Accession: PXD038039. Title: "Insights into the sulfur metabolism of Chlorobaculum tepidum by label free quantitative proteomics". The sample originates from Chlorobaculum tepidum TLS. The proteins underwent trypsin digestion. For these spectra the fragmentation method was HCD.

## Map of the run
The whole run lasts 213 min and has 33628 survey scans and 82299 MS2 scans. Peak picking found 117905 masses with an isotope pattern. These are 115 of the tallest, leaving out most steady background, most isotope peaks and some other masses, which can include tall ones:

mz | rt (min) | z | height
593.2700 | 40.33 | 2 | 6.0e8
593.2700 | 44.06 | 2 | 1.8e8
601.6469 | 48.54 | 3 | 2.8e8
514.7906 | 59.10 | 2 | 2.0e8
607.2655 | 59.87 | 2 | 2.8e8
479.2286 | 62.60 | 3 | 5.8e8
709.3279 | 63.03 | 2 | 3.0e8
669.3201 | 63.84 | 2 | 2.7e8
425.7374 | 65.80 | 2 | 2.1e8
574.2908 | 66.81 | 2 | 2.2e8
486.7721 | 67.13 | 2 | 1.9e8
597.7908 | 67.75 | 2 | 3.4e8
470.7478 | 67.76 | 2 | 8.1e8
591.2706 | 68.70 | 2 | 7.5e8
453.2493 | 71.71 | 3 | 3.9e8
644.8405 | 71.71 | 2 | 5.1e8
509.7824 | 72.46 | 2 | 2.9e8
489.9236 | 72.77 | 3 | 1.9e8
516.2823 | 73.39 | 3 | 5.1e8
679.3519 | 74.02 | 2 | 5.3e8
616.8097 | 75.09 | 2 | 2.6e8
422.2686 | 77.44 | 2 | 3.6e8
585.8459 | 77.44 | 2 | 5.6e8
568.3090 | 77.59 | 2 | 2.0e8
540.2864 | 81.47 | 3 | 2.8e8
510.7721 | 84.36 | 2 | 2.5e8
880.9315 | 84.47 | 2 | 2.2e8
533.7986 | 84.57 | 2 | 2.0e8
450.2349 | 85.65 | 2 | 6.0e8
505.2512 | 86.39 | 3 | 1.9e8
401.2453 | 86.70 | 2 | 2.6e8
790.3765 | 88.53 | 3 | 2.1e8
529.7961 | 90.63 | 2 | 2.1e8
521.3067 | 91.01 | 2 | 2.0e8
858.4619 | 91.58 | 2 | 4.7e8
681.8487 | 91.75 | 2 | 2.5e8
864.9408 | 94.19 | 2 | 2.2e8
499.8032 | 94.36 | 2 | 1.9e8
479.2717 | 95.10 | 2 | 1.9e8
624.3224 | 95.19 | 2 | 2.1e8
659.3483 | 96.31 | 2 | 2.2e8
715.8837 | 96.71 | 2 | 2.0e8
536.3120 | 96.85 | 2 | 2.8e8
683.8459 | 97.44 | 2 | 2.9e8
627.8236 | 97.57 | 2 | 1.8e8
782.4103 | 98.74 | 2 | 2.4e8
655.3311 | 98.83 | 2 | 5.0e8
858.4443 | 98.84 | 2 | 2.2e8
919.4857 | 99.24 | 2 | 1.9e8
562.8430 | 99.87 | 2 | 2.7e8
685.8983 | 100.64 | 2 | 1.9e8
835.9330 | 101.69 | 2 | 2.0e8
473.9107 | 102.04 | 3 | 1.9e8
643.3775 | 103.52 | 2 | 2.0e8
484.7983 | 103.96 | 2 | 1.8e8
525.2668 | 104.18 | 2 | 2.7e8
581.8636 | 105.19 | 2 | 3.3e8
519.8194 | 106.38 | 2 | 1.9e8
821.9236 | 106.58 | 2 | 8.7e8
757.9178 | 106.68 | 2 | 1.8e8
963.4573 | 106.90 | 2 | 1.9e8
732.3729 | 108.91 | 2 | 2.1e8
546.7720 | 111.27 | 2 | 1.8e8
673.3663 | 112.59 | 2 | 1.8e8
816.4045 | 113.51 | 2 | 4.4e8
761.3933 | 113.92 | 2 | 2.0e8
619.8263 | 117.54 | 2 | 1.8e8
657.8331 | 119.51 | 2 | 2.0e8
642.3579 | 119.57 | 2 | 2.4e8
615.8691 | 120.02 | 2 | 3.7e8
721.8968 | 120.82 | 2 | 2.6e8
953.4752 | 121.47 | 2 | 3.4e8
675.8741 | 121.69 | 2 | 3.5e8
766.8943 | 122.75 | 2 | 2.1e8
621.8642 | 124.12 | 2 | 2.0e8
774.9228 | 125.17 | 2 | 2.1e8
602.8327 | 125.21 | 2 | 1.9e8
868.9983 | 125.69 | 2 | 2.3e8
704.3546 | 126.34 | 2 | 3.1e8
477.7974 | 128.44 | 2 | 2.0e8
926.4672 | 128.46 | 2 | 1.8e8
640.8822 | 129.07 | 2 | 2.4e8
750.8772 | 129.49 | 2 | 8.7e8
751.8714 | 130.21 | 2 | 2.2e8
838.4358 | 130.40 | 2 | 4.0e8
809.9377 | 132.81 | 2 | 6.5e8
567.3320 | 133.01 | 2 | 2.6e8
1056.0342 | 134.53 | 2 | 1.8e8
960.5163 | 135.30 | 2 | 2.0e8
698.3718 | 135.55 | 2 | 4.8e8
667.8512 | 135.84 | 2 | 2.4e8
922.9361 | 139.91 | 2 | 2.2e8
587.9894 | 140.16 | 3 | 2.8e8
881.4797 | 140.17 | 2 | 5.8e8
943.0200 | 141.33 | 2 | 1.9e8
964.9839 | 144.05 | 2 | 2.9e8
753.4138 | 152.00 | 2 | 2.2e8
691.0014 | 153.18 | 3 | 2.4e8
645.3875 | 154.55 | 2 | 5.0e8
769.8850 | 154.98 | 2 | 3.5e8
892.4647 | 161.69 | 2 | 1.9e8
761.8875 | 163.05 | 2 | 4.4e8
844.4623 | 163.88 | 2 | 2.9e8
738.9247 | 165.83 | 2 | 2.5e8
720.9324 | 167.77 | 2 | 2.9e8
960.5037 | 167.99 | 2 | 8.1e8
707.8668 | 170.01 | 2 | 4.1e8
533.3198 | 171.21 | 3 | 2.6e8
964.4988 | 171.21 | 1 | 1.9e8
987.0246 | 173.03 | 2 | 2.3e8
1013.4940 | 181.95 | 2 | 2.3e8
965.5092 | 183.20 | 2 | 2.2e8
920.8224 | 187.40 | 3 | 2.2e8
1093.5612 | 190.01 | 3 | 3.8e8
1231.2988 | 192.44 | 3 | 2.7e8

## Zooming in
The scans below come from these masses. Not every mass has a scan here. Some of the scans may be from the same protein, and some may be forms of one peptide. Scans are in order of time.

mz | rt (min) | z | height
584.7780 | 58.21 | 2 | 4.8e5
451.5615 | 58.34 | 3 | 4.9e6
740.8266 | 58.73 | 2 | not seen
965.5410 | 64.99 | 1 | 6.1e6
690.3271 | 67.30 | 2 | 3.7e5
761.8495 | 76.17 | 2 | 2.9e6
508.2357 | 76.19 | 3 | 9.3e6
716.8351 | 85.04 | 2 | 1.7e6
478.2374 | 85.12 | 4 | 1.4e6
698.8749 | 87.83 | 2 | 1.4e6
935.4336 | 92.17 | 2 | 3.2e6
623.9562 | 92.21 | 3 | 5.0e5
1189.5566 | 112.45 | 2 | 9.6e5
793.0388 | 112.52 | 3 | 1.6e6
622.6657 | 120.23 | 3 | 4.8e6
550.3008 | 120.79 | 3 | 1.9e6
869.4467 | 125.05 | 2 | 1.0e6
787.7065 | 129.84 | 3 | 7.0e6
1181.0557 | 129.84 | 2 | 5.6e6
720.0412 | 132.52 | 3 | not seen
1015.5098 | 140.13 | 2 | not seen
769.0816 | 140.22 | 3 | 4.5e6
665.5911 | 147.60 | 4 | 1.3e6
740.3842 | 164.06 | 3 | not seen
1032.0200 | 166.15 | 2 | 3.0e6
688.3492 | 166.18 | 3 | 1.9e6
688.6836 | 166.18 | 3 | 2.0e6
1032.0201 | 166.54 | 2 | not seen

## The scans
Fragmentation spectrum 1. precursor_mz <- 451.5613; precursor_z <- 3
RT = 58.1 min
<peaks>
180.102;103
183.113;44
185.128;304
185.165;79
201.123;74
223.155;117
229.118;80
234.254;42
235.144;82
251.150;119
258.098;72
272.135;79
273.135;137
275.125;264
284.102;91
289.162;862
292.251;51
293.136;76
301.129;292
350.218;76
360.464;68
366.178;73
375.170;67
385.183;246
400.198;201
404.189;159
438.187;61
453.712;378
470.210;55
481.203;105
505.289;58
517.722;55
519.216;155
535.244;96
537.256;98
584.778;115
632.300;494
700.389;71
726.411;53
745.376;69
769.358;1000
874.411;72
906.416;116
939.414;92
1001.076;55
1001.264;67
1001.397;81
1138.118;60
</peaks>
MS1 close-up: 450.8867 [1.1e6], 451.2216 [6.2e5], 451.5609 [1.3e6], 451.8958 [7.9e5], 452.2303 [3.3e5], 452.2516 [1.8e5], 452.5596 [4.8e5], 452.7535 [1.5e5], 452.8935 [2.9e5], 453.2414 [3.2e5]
Leading candidate: ALVYHHIDDNR
Assignment confidence: 0.99
Protein: Isoleucine--tRNA ligase (ileS, Q8KFL5)
Peak annotations: 185.128 b2; 201.123 internal ID-28; 223.155 internal HI-28; 229.118 internal ID; 251.150 internal HI; 272.135 y2-17; 273.135 internal YH-28; 275.125 internal HH; 289.162 y2; 301.129 internal YH; 366.178 internal HID; 385.183 y6(2+); 400.198 internal VYH; 404.189 y3; 438.187 internal YHH; 453.712 y7(2+); 481.203 internal HIDD; 519.216 y4; 535.244 y8(2+); 537.256 internal VYHH; 584.778 y9(2+); 632.300 y5; 769.358 y6; 906.416 y7

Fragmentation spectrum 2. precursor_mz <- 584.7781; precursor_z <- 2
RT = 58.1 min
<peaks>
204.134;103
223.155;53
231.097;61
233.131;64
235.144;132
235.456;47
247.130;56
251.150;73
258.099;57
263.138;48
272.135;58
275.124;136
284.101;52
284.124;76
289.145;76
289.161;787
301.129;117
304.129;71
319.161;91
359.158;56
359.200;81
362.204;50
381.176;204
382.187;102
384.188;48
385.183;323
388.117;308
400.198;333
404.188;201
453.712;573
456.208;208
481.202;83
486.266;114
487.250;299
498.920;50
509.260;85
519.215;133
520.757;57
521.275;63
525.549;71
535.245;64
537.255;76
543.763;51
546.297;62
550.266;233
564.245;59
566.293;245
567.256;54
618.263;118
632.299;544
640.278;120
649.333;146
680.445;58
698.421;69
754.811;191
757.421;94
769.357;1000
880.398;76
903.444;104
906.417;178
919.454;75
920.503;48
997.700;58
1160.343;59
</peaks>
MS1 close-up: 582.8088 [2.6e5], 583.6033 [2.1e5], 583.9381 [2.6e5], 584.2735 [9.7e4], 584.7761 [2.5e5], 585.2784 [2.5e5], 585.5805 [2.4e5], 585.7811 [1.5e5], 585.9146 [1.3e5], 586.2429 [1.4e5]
Against scan 1, this peptide measures about 184.12 Da lighter. Shared peaks include scan 1's y3, y4, y5, y6, y6(2+), y7, y7(2+) and y8(2+).
Leading candidate: VYHHIDDNR
Assignment confidence: 0.99
Protein: Isoleucine--tRNA ligase (ileS, Q8KFL5)
Peak annotations: 223.155 internal HI-28; 235.144 a2; 247.130 internal HH-28; 251.150 internal HI; 263.138 b2; 272.135 y2-17; 275.124 internal HH; 289.161 y2; 301.129 internal YH; 382.187 b3-18; 385.183 y6(2+); 400.198 b3; 404.188 y3; 453.712 y7(2+); 481.202 internal HIDD; 509.260 a4; 519.215 y4; 535.245 y8(2+); 537.255 b4; 632.299 y5; 769.357 y6; 880.398 b7; 906.417 y7

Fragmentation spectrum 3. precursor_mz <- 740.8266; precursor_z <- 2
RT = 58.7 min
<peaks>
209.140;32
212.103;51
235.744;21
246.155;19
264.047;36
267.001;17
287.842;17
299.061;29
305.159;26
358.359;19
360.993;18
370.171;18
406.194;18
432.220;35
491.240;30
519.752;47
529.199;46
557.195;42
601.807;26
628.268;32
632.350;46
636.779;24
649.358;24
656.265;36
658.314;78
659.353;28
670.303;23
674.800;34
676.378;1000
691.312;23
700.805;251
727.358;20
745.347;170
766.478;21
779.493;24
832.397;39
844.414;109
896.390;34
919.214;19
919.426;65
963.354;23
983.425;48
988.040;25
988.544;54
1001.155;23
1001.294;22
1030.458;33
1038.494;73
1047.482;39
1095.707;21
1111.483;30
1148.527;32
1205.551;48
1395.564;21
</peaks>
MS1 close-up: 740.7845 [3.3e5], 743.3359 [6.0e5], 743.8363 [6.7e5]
Leading candidate: NPGTQSGEW[+31.9898]M[+15.9949]AVR
Assignment confidence: 0.35
Protein: 4-hydroxy-3-methylbut-2-enyl diphosphate reductase (ispH, Q8KFN9), if the peptide is right
Peak annotations: 212.103 b2; 370.171 b4; 674.800 y12-18(2+); 832.397 y7-64; 896.390 y7; 919.426 y8-64; 983.425 y8; 1047.482 y9-64; 1111.483 y9; 1148.527 y10-64; 1205.551 y11-64

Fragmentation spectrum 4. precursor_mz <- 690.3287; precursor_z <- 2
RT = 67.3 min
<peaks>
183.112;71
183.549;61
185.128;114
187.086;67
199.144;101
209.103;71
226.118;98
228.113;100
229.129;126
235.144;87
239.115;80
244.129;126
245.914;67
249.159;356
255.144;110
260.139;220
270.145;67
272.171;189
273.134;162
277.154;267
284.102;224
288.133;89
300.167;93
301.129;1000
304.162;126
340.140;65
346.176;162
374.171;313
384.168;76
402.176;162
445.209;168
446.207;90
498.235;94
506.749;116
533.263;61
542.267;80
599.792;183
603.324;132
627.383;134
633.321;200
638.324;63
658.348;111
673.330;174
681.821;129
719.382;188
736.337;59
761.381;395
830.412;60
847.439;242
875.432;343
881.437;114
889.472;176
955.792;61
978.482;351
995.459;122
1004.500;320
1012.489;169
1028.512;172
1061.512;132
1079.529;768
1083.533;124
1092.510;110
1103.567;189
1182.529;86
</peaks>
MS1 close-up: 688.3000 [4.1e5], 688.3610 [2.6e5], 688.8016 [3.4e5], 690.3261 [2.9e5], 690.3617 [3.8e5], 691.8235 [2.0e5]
Leading candidate: YHTMQGYQVPR
Assignment confidence: 0.99
Protein: Isoleucine--tRNA ligase (ileS, Q8KFL5)
Peak annotations: 255.144 y2-17; 272.171 y2; 273.134 a2; 301.129 b2; 384.168 b3-18; 402.176 b3; 599.792 y10-18(2+); 681.821 p-17(2+); 719.382 y6; 830.412 y7-17; 847.439 y7; 978.482 y8; 1061.512 y9-18; 1079.529 y9

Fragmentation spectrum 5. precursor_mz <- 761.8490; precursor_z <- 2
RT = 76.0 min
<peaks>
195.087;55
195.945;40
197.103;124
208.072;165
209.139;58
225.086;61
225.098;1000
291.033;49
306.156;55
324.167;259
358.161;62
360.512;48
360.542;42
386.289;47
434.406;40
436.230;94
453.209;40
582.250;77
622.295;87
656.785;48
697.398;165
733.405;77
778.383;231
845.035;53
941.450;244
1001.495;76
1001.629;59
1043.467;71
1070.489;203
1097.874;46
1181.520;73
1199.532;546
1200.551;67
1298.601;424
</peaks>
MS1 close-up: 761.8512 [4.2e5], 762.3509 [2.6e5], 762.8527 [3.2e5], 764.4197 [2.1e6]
Leading candidate: SHVEEYGVGEFNR
Assignment confidence: 0.99
Protein: Isoleucine--tRNA ligase (ileS, Q8KFL5)
Peak annotations: 197.103 a2; 225.098 b2; 306.156 b3-18; 324.167 b3; 358.161 internal VEE; 436.230 y3; 453.209 b4; 582.250 b5; 622.295 y5; 778.383 y7; 941.450 y8; 1070.489 y9; 1181.520 y10-18; 1199.532 y10; 1298.601 y11

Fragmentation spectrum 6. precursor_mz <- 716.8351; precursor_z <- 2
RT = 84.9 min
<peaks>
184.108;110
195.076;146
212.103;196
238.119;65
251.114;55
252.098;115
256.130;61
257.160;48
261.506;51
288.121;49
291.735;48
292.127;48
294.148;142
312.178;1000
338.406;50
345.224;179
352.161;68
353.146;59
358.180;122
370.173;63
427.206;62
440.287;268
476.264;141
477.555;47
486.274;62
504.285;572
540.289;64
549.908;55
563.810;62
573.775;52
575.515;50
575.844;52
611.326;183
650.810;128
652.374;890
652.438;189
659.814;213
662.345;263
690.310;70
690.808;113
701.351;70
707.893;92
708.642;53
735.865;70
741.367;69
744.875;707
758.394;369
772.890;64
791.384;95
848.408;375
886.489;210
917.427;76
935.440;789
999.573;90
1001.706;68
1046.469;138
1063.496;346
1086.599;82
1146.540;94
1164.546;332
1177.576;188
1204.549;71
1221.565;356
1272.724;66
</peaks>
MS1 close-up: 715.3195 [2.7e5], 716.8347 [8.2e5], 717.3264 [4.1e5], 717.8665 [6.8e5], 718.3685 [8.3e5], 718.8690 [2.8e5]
Leading candidate: NPGTQSGEWMAVR
Assignment confidence: 0.99
Protein: 4-hydroxy-3-methylbut-2-enyl diphosphate reductase (ispH, Q8KFN9)
Peak annotations: 184.108 a2; 195.076 b2-17; 212.103 b2; 238.119 internal PGT-18; 251.114 b3-18; 252.098 b3-17; 256.130 internal PGT; 257.160 y2-17; 345.224 y3; 352.161 b4-18; 353.146 b4-17; 370.173 b4; 476.264 y4; 573.775 y10-18(2+); 650.810 y12-18(2+); 659.814 y12(2+); 662.345 y5; 791.384 y6; 848.408 y7; 917.427 y8-18; 935.440 y8; 1046.469 y9-17; 1063.496 y9; 1146.540 y10-18; 1164.546 y10; 1204.549 y11-17; 1221.565 y11

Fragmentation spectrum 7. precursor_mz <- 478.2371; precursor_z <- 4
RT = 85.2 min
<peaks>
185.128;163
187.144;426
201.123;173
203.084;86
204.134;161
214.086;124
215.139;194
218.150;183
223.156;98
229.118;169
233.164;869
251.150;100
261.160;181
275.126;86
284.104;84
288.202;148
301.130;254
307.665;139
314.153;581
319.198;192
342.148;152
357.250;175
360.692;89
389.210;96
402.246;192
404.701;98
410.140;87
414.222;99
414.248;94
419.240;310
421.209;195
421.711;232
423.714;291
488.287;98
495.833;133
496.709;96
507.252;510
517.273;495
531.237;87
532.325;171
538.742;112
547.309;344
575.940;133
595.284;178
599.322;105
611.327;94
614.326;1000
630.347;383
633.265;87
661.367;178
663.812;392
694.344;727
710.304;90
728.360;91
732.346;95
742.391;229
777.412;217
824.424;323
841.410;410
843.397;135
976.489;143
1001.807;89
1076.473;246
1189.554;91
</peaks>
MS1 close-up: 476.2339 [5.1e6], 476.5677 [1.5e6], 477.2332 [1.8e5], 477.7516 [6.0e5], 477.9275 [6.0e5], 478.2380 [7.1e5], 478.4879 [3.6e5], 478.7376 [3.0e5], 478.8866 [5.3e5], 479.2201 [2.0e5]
Compared with scan 1, the neutral mass is about 557.26 Da heavier. Recurring here: scan 1's b2. Moved by the same mass, divided by the ion's charge: scan 1's y4 to 1076.473 (y9 here), y5 to 1189.554 (y10 here), y6(2+) to 663.812 (y11(2+) here).
Leading candidate: ALVYHHIDDNREGWGK
Assignment confidence: 0.90
Protein: Isoleucine--tRNA ligase (ileS, Q8KFL5)
Peak annotations: 185.128 b2; 204.134 y2; 423.714 y7(2+); 538.742 y9(2+); 575.940 y14(3+); 595.284 y10(2+); 663.812 y11(2+); 1076.473 y9; 1189.554 y10

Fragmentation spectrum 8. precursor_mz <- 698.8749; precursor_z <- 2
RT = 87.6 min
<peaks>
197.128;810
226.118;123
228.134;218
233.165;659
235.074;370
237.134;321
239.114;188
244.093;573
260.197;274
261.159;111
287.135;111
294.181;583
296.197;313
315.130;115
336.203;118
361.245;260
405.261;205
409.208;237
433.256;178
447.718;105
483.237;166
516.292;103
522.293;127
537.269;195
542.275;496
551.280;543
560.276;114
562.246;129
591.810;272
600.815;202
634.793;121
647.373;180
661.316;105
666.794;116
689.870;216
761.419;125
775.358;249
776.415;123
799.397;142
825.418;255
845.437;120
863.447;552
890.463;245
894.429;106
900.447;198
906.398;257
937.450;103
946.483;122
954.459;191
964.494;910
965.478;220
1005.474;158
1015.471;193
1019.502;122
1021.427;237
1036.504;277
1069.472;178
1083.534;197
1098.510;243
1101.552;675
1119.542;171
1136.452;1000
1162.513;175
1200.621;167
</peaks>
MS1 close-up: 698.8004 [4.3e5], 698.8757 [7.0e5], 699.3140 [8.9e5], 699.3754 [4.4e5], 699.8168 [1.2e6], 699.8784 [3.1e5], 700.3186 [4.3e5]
Leading candidate: not identified
Seems to contain ions of: SM[+15.9949]M[+15.9949]DTVYNEFK [z=2] - 235.074 b2; 294.181 y2; 537.269 y4; 799.397 y6; 900.447 y7; 1015.471 y8; 1162.513 y9

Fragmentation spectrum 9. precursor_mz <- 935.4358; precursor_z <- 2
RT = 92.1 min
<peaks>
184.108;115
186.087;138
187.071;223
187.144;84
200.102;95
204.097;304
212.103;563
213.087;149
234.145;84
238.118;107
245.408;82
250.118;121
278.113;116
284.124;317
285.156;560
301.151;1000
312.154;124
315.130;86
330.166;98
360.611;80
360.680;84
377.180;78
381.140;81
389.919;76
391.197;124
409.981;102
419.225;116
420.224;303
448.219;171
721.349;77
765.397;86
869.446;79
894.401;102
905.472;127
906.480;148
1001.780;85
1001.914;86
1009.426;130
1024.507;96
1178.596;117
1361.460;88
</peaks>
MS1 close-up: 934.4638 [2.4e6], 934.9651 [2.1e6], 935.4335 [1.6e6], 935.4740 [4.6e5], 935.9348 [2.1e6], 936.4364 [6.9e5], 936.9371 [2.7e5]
Leading candidate: VANYIDKTFGDGSSNPNA
Assignment confidence: 0.90
Protein: 4-hydroxy-3-methylbut-2-enyl diphosphate reductase (ispH, Q8KFN9)
Peak annotations: 186.087 y2-18; 187.071 y2-17; 204.097 y2; 284.124 y3-17; 285.156 b3; 301.151 y3; 391.197 internal NYI; 420.224 a4; 448.219 b4; 905.472 b8

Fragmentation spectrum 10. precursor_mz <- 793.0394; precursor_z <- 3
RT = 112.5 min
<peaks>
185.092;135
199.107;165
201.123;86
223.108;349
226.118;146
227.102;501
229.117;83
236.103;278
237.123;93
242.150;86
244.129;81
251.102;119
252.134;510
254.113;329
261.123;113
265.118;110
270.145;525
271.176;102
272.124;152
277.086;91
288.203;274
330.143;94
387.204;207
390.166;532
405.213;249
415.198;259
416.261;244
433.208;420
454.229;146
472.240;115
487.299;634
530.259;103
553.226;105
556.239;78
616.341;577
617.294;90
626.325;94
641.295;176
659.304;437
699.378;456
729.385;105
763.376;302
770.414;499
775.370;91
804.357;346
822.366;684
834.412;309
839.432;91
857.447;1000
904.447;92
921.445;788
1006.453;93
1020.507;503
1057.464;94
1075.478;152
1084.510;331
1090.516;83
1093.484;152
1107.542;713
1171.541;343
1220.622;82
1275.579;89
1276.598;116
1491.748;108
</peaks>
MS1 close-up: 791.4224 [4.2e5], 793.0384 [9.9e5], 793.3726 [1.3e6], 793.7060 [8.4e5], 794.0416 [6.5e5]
Leading candidate: PATYPEYPSSLSYSAM[+15.9949]EAQIR
Assignment confidence: 0.99
Protein: Isoleucine--tRNA ligase (ileS, Q8KFL5)
Peak annotations: 185.092 internal PS; 199.107 internal PE-28; 201.123 internal SL; 223.108 internal SY-28; 227.102 internal PE; 237.123 internal TY-28; 242.150 a3; 251.102 internal SY; 252.134 b3-18; 254.113 internal PSS-18; 261.123 internal YP; 265.118 internal TY; 270.145 b3; 271.176 y2-17; 272.124 internal PSS; 277.086 internal M[+15.9949]E; 288.203 y2; 390.166 internal YPE; 405.213 a4; 415.198 b4-18; 416.261 y3; 433.208 b4; 472.240 internal PSSLS; 487.299 y4; 530.259 b5; 553.226 internal YPEY; 616.341 y5; 641.295 b6-18; 659.304 b6; 699.378 y6-64; 763.376 y6; 770.414 y7-64; 804.357 b7-18; 822.366 b7; 834.412 y7; 857.447 y8-64; 921.445 y8; 1006.453 b9; 1020.507 y9-64; 1075.478 b10-18; 1084.510 y9; 1093.484 b10; 1107.542 y10-64; 1171.541 y10; 1220.622 y11-64; 1275.579 b12-18; 1491.748 y14-64

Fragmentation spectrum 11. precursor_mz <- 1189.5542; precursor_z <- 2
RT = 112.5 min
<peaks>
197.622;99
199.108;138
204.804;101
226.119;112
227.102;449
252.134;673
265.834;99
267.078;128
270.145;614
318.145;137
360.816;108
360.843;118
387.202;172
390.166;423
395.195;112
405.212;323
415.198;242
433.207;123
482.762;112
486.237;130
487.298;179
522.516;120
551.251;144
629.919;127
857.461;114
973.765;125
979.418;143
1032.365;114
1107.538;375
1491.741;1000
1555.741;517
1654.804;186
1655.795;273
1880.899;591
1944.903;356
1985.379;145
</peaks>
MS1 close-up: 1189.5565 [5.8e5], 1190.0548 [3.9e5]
Leading candidate: PATYPEYPSSLSYSAM[+15.9949]EAQIR with an M+1 precursor
Assignment confidence: 0.60
Protein: Isoleucine--tRNA ligase (ileS, Q8KFL5), if the peptide is right
Peak annotations: 252.134 b3-18; 270.145 b3; 390.166 internal YPE; 405.212 a4; 415.198 b4-18; 433.207 b4; 487.298 y4; 1107.538 y10-64; 1491.741 y14-64; 1555.741 y14; 1654.804 y15-64; 1655.795 y15-64+i; 1880.899 y17-64; 1944.903 y17

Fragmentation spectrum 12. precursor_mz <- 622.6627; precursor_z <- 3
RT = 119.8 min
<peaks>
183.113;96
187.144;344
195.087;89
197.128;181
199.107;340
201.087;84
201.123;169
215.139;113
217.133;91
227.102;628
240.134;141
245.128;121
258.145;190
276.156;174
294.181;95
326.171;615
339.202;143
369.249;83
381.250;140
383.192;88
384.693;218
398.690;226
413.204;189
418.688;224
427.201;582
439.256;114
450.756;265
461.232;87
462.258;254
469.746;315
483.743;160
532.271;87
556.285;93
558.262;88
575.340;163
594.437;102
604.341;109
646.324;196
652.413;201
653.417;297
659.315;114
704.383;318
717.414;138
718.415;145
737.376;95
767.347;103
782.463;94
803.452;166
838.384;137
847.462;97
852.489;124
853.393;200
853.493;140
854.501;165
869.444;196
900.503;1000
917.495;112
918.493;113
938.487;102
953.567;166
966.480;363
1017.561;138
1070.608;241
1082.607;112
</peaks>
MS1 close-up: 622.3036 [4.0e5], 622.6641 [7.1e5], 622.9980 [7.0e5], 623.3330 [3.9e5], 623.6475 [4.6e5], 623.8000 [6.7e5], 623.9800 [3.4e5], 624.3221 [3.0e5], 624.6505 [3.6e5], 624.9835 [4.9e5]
Leading candidate: KAGWDTHGLPVEISVEK
Assignment confidence: 0.99
Protein: Isoleucine--tRNA ligase (ileS, Q8KFL5)
Peak annotations: 183.113 b2-17; 195.087 internal HG; 197.128 internal PV; 201.123 internal IS; 240.134 b3-17; 258.145 y2-18; 276.156 y2; 326.171 internal PVE; 398.690 b7(2+); 418.688 b8-17(2+); 427.201 b8(2+); 439.256 internal LPVE; 450.756 y8(2+); 462.258 y4; 483.743 b9(2+); 532.271 b10(2+); 556.285 y15(3+); 558.262 b5; 575.340 y5; 604.341 y11(2+); 646.324 b12(2+); 659.315 b6; 704.383 y6; 737.376 b14-18(2+); 803.452 y7; 853.393 b8; 869.444 y16(2+); 900.503 y8; 938.487 a9; 966.480 b9; 1070.608 y10

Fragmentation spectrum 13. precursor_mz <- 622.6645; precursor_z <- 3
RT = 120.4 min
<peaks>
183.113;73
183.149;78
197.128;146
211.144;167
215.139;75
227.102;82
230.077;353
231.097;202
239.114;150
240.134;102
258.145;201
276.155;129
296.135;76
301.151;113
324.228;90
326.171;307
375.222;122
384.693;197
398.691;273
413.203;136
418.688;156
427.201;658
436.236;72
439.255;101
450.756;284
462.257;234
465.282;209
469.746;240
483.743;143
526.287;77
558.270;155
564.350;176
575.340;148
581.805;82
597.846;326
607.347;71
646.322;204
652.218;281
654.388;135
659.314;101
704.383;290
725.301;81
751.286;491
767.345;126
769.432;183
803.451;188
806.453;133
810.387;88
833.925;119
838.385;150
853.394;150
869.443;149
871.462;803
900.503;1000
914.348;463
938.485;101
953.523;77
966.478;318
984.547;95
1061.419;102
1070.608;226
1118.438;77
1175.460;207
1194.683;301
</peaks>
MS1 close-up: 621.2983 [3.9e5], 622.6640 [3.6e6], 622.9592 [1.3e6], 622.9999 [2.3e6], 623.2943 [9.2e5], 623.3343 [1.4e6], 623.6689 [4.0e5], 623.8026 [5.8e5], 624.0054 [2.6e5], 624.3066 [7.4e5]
The same precursor as scan 12. Shared peaks include that scan's y4, y5, y6, y7, y8, y8(2+), y10 and y16(2+).
Leading candidate: KAGWDTHGLPVEISVEK
Assignment confidence: 0.99
Protein: Isoleucine--tRNA ligase (ileS, Q8KFL5)
Peak annotations: 183.113 b2-17; 183.149 internal LP-28; 197.128 internal PV; 211.144 internal LP; 239.114 internal TH; 240.134 b3-17; 258.145 y2-18; 276.155 y2; 296.135 internal THG; 326.171 internal PVE; 375.222 y3; 398.691 b7(2+); 418.688 b8-17(2+); 427.201 b8(2+); 439.255 internal LPVE; 450.756 y8(2+); 462.257 y4; 483.743 b9(2+); 526.287 internal PVEIS; 558.270 b5; 575.340 y5; 581.805 b11(2+); 646.322 b12(2+); 659.314 b6; 704.383 y6; 803.451 y7; 833.925 y15(2+); 853.394 b8; 869.443 y16(2+); 900.503 y8; 938.485 a9; 966.478 b9; 1070.608 y10

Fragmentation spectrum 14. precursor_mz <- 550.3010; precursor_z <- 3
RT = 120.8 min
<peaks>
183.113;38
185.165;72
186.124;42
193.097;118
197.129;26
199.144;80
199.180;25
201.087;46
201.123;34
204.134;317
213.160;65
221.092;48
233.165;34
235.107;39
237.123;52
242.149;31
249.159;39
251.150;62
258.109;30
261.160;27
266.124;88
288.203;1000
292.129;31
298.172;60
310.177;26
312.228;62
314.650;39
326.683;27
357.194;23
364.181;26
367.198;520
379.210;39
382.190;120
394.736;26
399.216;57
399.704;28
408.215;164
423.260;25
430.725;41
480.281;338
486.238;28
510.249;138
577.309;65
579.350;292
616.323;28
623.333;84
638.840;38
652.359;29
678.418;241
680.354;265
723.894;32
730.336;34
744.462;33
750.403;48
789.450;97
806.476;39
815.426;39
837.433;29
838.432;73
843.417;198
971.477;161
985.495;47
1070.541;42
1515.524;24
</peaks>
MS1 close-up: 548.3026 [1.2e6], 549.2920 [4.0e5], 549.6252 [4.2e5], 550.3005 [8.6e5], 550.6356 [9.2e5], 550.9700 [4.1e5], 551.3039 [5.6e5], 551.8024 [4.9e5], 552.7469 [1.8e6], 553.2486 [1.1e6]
Leading candidate: MLHQLGYQVVIYGK
Assignment confidence: 0.99
Protein: 4-hydroxy-3-methylbut-2-enyl diphosphate reductase (ispH, Q8KFN9)
Peak annotations: 185.165 internal VI-28; 186.124 y2-18; 193.097 internal GY-28; 199.144 internal VV; 204.134 y2; 213.160 internal VI; 221.092 internal GY; 242.149 internal QL; 251.150 internal LH; 266.124 internal HQ; 292.129 internal YQ; 312.228 internal VVI; 364.181 b3-18; 367.198 y3; 379.210 internal LHQ; 382.190 b3; 480.281 y4; 486.238 b8(2+); 510.249 b4; 579.350 y5; 623.333 b5; 652.359 a6; 678.418 y6; 680.354 b6; 789.450 y7-17; 806.476 y7; 815.426 a7; 843.417 b7; 971.477 b8; 1070.541 b9

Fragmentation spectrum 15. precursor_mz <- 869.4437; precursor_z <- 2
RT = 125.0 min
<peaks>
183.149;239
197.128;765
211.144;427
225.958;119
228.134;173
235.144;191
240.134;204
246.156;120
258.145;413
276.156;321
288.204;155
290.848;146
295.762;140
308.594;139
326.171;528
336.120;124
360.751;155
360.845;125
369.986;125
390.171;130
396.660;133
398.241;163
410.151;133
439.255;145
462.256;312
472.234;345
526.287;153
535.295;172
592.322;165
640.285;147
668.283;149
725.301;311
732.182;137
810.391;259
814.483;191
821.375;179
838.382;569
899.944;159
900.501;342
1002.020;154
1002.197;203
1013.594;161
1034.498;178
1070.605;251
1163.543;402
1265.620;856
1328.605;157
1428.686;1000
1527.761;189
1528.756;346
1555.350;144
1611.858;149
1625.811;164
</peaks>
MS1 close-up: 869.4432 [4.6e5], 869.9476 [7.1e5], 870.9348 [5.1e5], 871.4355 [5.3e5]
Against scan 12, the neutral mass is about 128.09 Da lighter. Shared peaks include scan 12's y2, y4, y8 and y10. Shifted by that mass: that scan's b8 to 725.301 (b7 here), b9 to 838.382 (b8 here).
Leading candidate: AGWDTHGLPVEISVEK
Assignment confidence: 0.90
Protein: Isoleucine--tRNA ligase (ileS, Q8KFL5)
Peak annotations: 258.145 y2-18; 276.156 y2; 326.171 internal PVE; 439.255 internal LPVE; 462.256 y4; 526.287 internal PVEIS; 640.285 a6; 668.283 b6; 725.301 b7; 810.391 a8; 838.382 b8; 900.501 y8; 1013.594 y9; 1034.498 b10; 1070.605 y10; 1163.543 b11

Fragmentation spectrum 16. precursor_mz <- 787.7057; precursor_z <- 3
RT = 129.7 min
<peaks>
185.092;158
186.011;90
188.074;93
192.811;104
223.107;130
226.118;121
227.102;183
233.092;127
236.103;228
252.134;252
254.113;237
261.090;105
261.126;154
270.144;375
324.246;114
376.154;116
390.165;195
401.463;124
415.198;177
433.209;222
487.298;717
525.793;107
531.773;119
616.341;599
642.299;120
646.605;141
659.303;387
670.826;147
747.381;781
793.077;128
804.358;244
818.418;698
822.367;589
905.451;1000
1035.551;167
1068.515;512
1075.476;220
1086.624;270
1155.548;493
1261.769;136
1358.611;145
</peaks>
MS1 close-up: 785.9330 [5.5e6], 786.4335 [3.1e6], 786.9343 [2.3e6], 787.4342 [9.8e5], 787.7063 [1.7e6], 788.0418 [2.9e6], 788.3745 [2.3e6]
Against scan 10, the neutral mass is about 16.00 Da lighter. Shared peaks include scan 10's b3, b4, b6, b7, y4 and y5. Shifted by that mass: that scan's y6 to 747.381, y7 to 818.418, y8 to 905.451, y9 to 1068.515, y10 to 1155.548.
Leading candidate: PATYPEYPSSLSYSAMEAQIR
Assignment confidence: 0.99
Protein: Isoleucine--tRNA ligase (ileS, Q8KFL5)
Peak annotations: 185.092 internal PS; 227.102 internal PE; 252.134 b3-18; 261.090 internal ME; 270.144 b3; 390.165 internal YPE; 415.198 b4-18; 433.209 b4; 487.298 y4; 616.341 y5; 659.303 b6; 747.381 y6; 804.358 b7-18; 818.418 y7; 822.367 b7; 905.451 y8; 1068.515 y9; 1075.476 b10-18; 1155.548 y10

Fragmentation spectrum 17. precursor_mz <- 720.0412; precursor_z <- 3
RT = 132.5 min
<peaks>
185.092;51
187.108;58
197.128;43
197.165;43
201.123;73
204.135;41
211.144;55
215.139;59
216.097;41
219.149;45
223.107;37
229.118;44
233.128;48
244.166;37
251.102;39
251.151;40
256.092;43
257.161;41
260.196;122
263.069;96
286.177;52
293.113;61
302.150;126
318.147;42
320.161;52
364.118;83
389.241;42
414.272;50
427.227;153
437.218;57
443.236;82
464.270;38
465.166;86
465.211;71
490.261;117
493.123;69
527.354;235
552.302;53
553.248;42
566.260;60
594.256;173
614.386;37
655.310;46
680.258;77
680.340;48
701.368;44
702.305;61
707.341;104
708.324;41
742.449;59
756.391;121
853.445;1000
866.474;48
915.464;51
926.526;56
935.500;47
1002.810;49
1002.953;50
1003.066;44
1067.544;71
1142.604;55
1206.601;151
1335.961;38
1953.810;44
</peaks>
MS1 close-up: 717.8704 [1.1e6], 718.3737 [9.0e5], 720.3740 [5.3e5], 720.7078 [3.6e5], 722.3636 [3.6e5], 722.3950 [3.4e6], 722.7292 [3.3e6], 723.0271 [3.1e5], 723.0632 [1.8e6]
Leading candidate: KTALISQTTM[+15.9949]DVPGFYELK
Assignment confidence: 0.99
Protein: 4-hydroxy-3-methylbut-2-enyl diphosphate reductase (ispH, Q8KFN9)
Peak annotations: 197.128 internal VP; 201.123 internal IS; 216.097 internal SQ; 260.196 y2; 263.069 internal M[+15.9949]D; 286.177 internal TAL; 293.113 internal YE; 302.150 internal PGF; 364.118 internal TM[+15.9949]D; 389.241 y3; 414.272 b4; 427.227 y7(2+); 465.166 internal TTM[+15.9949]D; 465.211 internal PGFY; 527.354 b5; 552.302 y4; 594.256 internal PGFYE; 614.386 b6; 707.341 internal PGFYEL; 742.449 b7; 756.391 y6; 853.445 y7; 926.526 b9-18; 1067.544 y9; 1142.604 b11-64; 1206.601 b11

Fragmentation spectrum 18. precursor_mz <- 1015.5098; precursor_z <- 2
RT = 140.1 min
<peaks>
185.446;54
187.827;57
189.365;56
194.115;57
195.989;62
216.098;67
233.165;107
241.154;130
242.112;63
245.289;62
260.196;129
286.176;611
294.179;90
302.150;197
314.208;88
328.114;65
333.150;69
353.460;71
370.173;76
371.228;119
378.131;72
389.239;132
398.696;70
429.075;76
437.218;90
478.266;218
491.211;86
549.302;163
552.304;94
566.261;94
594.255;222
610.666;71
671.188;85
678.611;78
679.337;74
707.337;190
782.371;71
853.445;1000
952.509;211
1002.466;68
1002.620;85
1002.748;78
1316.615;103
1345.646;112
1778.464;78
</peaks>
Relative to scan 17, this peptide measures about 128.10 Da lighter. Recurring here: scan 17's y2, y3, y4 and y7. Shifted by that mass: that scan's b4 to 286.176 (b3 here).
Leading candidate: TALISQTTM[+15.9949]DVPGFYELK
Assignment confidence: 0.90
Protein: 4-hydroxy-3-methylbut-2-enyl diphosphate reductase (ispH, Q8KFN9)
Peak annotations: 260.196 y2; 286.176 b3; 302.150 internal PGF; 314.208 internal LIS; 371.228 y3-18; 389.239 y3; 552.304 y4; 594.255 internal PGFYE; 707.337 internal PGFYEL; 853.445 y7; 952.509 y8

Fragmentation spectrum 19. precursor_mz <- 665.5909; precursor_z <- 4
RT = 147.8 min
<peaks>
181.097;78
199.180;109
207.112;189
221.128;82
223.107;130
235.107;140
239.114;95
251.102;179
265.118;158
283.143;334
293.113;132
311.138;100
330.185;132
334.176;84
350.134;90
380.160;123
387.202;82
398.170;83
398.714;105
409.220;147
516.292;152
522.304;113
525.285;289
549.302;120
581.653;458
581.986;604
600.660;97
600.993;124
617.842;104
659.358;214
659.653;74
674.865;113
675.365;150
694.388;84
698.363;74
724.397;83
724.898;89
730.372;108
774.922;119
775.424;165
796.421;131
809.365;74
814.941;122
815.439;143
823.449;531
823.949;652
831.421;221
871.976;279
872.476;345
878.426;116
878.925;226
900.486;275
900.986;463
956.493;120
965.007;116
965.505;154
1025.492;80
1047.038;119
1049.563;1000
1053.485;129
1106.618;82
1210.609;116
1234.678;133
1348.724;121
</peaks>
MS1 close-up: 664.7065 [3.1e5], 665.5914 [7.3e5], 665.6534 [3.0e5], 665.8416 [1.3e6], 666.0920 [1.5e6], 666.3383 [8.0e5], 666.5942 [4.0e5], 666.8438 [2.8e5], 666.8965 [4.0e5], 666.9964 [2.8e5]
Leading candidate: GIYSFYEGPPTVNGKPGVHHLFSR
Assignment confidence: 0.99
Protein: Isoleucine--tRNA ligase (ileS, Q8KFL5)
Peak annotations: 207.112 internal SF-28; 223.107 internal YS-28; 235.107 internal SF; 251.102 internal YS; 265.118 internal YE-28; 283.143 internal FY-28; 293.113 internal YE; 311.138 internal FY; 330.185 y5(2+); 334.176 b3; 350.134 internal YEG; 380.160 internal YSF-18; 398.170 internal YSF; 398.714 y6(2+); 409.220 y3; 522.304 y4; 525.285 y9(2+); 549.302 y15(3+); 581.653 y16(3+); 581.986 y16(3+)+i; 600.660 y17(3+); 600.993 y17(3+)+i; 617.842 y11(2+); 659.358 y5; 674.865 y12(2+); 675.365 y12(2+)+i; 724.397 y13(2+); 724.898 y13(2+)+i; 774.922 y14(2+); 775.424 y14(2+)+i; 796.421 y6; 814.941 y15-17(2+); 815.439 y15-17(2+)+i; 823.449 y15(2+); 823.949 y15(2+)+i; 871.976 y16(2+); 872.476 y16(2+)+i; 900.486 y17(2+); 900.986 y17(2+)+i; 956.493 y18-17(2+); 965.007 y18(2+); 965.505 y18(2+)+i; 1049.563 y9; 1234.678 y11; 1348.724 y12

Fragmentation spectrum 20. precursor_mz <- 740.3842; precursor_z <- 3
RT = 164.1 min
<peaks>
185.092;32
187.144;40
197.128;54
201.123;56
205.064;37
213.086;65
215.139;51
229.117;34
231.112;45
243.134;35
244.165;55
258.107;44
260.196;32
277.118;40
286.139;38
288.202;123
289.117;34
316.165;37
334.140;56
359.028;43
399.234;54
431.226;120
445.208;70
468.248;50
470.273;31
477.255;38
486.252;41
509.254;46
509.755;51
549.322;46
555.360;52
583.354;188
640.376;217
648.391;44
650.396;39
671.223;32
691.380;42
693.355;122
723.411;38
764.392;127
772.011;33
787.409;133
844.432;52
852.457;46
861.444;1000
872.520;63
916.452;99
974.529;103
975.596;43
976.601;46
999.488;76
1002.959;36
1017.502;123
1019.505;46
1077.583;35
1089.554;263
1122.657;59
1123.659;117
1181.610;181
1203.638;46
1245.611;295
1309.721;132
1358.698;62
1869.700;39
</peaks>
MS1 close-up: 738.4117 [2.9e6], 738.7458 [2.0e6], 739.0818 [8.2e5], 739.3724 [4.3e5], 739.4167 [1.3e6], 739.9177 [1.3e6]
Leading candidate: RLEALGM[+15.9949]ETIDIPAFEELR
Assignment confidence: 0.99
Protein: 4-hydroxy-3-methylbut-2-enyl diphosphate reductase (ispH, Q8KFN9)
Peak annotations: 187.144 internal TI-28; 197.128 internal TI-18; 201.123 internal ID-28; 205.064 internal GM[+15.9949]; 215.139 internal TI; 229.117 internal ID; 243.134 internal LE; 277.118 internal FE; 288.202 y2; 316.165 internal PAF; 399.234 b3; 431.226 y7(2+); 445.208 internal PAFE; 470.273 b4; 509.254 b9(2+); 509.755 b9(2+)+i; 555.360 a5; 583.354 b5; 640.376 b6; 693.355 y5; 723.411 b7-64; 764.392 y6; 787.409 b7; 852.457 b8-64; 861.444 y7; 916.452 b8; 974.529 y8; 999.488 b9-18; 1017.502 b9; 1089.554 y9; 1181.610 b11-64; 1245.611 b11; 1358.698 b12

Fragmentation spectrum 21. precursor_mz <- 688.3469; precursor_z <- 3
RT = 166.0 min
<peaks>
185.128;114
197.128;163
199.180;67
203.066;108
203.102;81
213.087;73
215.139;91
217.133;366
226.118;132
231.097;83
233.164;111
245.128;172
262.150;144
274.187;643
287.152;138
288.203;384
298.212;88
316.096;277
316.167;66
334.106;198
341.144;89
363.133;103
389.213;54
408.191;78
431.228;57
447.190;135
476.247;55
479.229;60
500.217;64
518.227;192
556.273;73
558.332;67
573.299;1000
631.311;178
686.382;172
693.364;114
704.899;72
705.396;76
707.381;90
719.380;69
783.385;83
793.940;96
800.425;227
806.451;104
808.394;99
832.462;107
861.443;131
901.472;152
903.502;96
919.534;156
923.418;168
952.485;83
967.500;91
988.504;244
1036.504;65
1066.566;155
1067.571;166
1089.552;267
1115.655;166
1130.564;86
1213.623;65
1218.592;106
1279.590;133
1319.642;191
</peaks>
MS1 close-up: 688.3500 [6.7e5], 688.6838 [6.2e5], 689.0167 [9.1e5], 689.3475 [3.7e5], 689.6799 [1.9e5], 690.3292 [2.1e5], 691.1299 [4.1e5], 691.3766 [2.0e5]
Against scan 20, the neutral mass is about 156.11 Da lighter. The peaks in common include scan 20's y2, y5, y7, y7(2+) and y9. Shifted by that mass: scan 20's b7 to 631.311 (b6 here).
Leading candidate: LEALGM[+15.9949]ETIDIPAFEELR
Assignment confidence: 0.90
Protein: 4-hydroxy-3-methylbut-2-enyl diphosphate reductase (ispH, Q8KFN9)
Peak annotations: 215.139 a2; 288.203 y2; 431.228 y7(2+); 631.311 b6; 693.364 y5; 861.443 y7; 1089.552 y9

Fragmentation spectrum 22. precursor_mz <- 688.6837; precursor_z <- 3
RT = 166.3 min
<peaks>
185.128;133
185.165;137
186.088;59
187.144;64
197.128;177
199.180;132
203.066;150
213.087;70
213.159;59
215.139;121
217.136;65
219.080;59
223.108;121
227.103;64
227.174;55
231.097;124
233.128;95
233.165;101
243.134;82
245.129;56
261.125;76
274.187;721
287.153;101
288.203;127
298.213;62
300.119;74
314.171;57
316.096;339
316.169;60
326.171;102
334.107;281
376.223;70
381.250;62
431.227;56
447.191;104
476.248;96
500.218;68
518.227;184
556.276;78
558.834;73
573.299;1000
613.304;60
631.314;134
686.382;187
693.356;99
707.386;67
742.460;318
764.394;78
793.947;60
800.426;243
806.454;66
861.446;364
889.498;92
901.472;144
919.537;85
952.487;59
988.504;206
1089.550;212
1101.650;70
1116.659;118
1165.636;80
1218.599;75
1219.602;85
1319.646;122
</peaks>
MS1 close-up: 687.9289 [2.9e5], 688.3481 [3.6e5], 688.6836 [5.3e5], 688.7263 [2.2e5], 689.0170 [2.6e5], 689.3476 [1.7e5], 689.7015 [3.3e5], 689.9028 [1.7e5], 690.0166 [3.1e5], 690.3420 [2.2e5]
Leading candidate: LEALGM[+15.9949]ETIDIPAFEELR with an M+1 precursor
Assignment confidence: 0.90
Protein: 4-hydroxy-3-methylbut-2-enyl diphosphate reductase (ispH, Q8KFN9)
Peak annotations: 215.139 a2; 243.134 b2; 288.203 y2; 314.171 b3; 431.227 y7(2+); 613.304 b6-18; 631.314 b6; 693.356 y5; 764.394 y6; 861.446 y7; 1089.550 y9

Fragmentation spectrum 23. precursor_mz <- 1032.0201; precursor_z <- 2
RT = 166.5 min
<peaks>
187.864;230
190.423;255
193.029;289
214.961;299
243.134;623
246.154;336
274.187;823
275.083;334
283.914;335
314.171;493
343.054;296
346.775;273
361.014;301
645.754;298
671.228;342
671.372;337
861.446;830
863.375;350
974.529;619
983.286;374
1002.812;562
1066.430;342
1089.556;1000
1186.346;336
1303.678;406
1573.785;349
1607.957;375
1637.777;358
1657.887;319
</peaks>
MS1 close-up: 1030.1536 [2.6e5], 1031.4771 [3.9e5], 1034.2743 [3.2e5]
Relative to scan 20, the neutral mass is about 156.11 Da lighter. The peaks in common include that scan's y7, y8 and y9. Shifted by that mass: that scan's b3 to 243.134 (b2 here), b4 to 314.171 (b3 here).
Leading candidate: LEALGM[+15.9949]ETIDIPAFEELR
Assignment confidence: 0.90
Protein: 4-hydroxy-3-methylbut-2-enyl diphosphate reductase (ispH, Q8KFN9)
Peak annotations: 243.134 b2; 314.171 b3; 861.446 y7; 974.529 y8; 1089.556 y9; 1303.678 y11

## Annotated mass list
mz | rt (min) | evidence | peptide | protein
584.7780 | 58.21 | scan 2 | VYHHIDDNR | ileS
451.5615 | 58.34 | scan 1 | ALVYHHIDDNR | ileS
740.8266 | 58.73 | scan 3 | NPGTQSGEW[+31.9898]M[+15.9949]AVR (only a guess) | ispH, if the peptide is right
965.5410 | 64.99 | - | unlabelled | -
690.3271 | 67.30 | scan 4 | YHTMQGYQVPR | ileS
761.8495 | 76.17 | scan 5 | SHVEEYGVGEFNR | ileS
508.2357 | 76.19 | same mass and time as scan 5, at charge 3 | SHVEEYGVGEFNR | ileS
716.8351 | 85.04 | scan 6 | NPGTQSGEWMAVR | ispH
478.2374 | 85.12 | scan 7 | ALVYHHIDDNREGWGK | ileS
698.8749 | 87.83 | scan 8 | unlabelled | -
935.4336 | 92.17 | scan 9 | VANYIDKTFGDGSSNPNA | ispH
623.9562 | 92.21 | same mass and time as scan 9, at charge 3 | VANYIDKTFGDGSSNPNA | ispH
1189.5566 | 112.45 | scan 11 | PATYPEYPSSLSYSAM[+15.9949]EAQIR with an M+1 precursor (uncertain) | ileS, if the peptide is right
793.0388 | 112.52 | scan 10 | PATYPEYPSSLSYSAM[+15.9949]EAQIR | ileS
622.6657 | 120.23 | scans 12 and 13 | KAGWDTHGLPVEISVEK | ileS
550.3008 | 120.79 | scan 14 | MLHQLGYQVVIYGK | ispH
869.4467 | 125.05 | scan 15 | AGWDTHGLPVEISVEK | ileS
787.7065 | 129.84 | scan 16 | PATYPEYPSSLSYSAMEAQIR | ileS
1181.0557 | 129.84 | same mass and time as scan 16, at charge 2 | PATYPEYPSSLSYSAMEAQIR | ileS
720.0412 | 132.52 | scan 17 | KTALISQTTM[+15.9949]DVPGFYELK | ispH
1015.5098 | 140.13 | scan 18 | TALISQTTM[+15.9949]DVPGFYELK | ispH
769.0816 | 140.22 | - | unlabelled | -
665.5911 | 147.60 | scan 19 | GIYSFYEGPPTVNGKPGVHHLFSR | ileS
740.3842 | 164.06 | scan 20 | RLEALGM[+15.9949]ETIDIPAFEELR | ispH
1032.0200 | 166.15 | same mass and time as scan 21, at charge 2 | LEALGM[+15.9949]ETIDIPAFEELR | ispH
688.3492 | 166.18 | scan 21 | LEALGM[+15.9949]ETIDIPAFEELR | ispH
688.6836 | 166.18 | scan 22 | LEALGM[+15.9949]ETIDIPAFEELR with an M+1 precursor | ispH
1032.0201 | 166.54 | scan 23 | LEALGM[+15.9949]ETIDIPAFEELR | ispH

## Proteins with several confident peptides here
- Scans 1, 2, 4, 5, 7, 10, 12, 13, 15, 16 and 19: 9 peptides of Isoleucine--tRNA ligase (ileS, Q8KFL5). These scans cover residues 2-22, 42-65, 74-101, 109-121 and 125-140 of its 1084 residues. Scan 11 may belong here too.
- Scans 6, 9, 14, 17, 18, 20, 21, 22 and 23: 7 peptides of 4-hydroxy-3-methylbut-2-enyl diphosphate reductase (ispH, Q8KFN9). These scans cover residues 48-66, 109-122, 161-179, 193-205 and 315-332 of its 332 residues. Scan 3 may belong here too.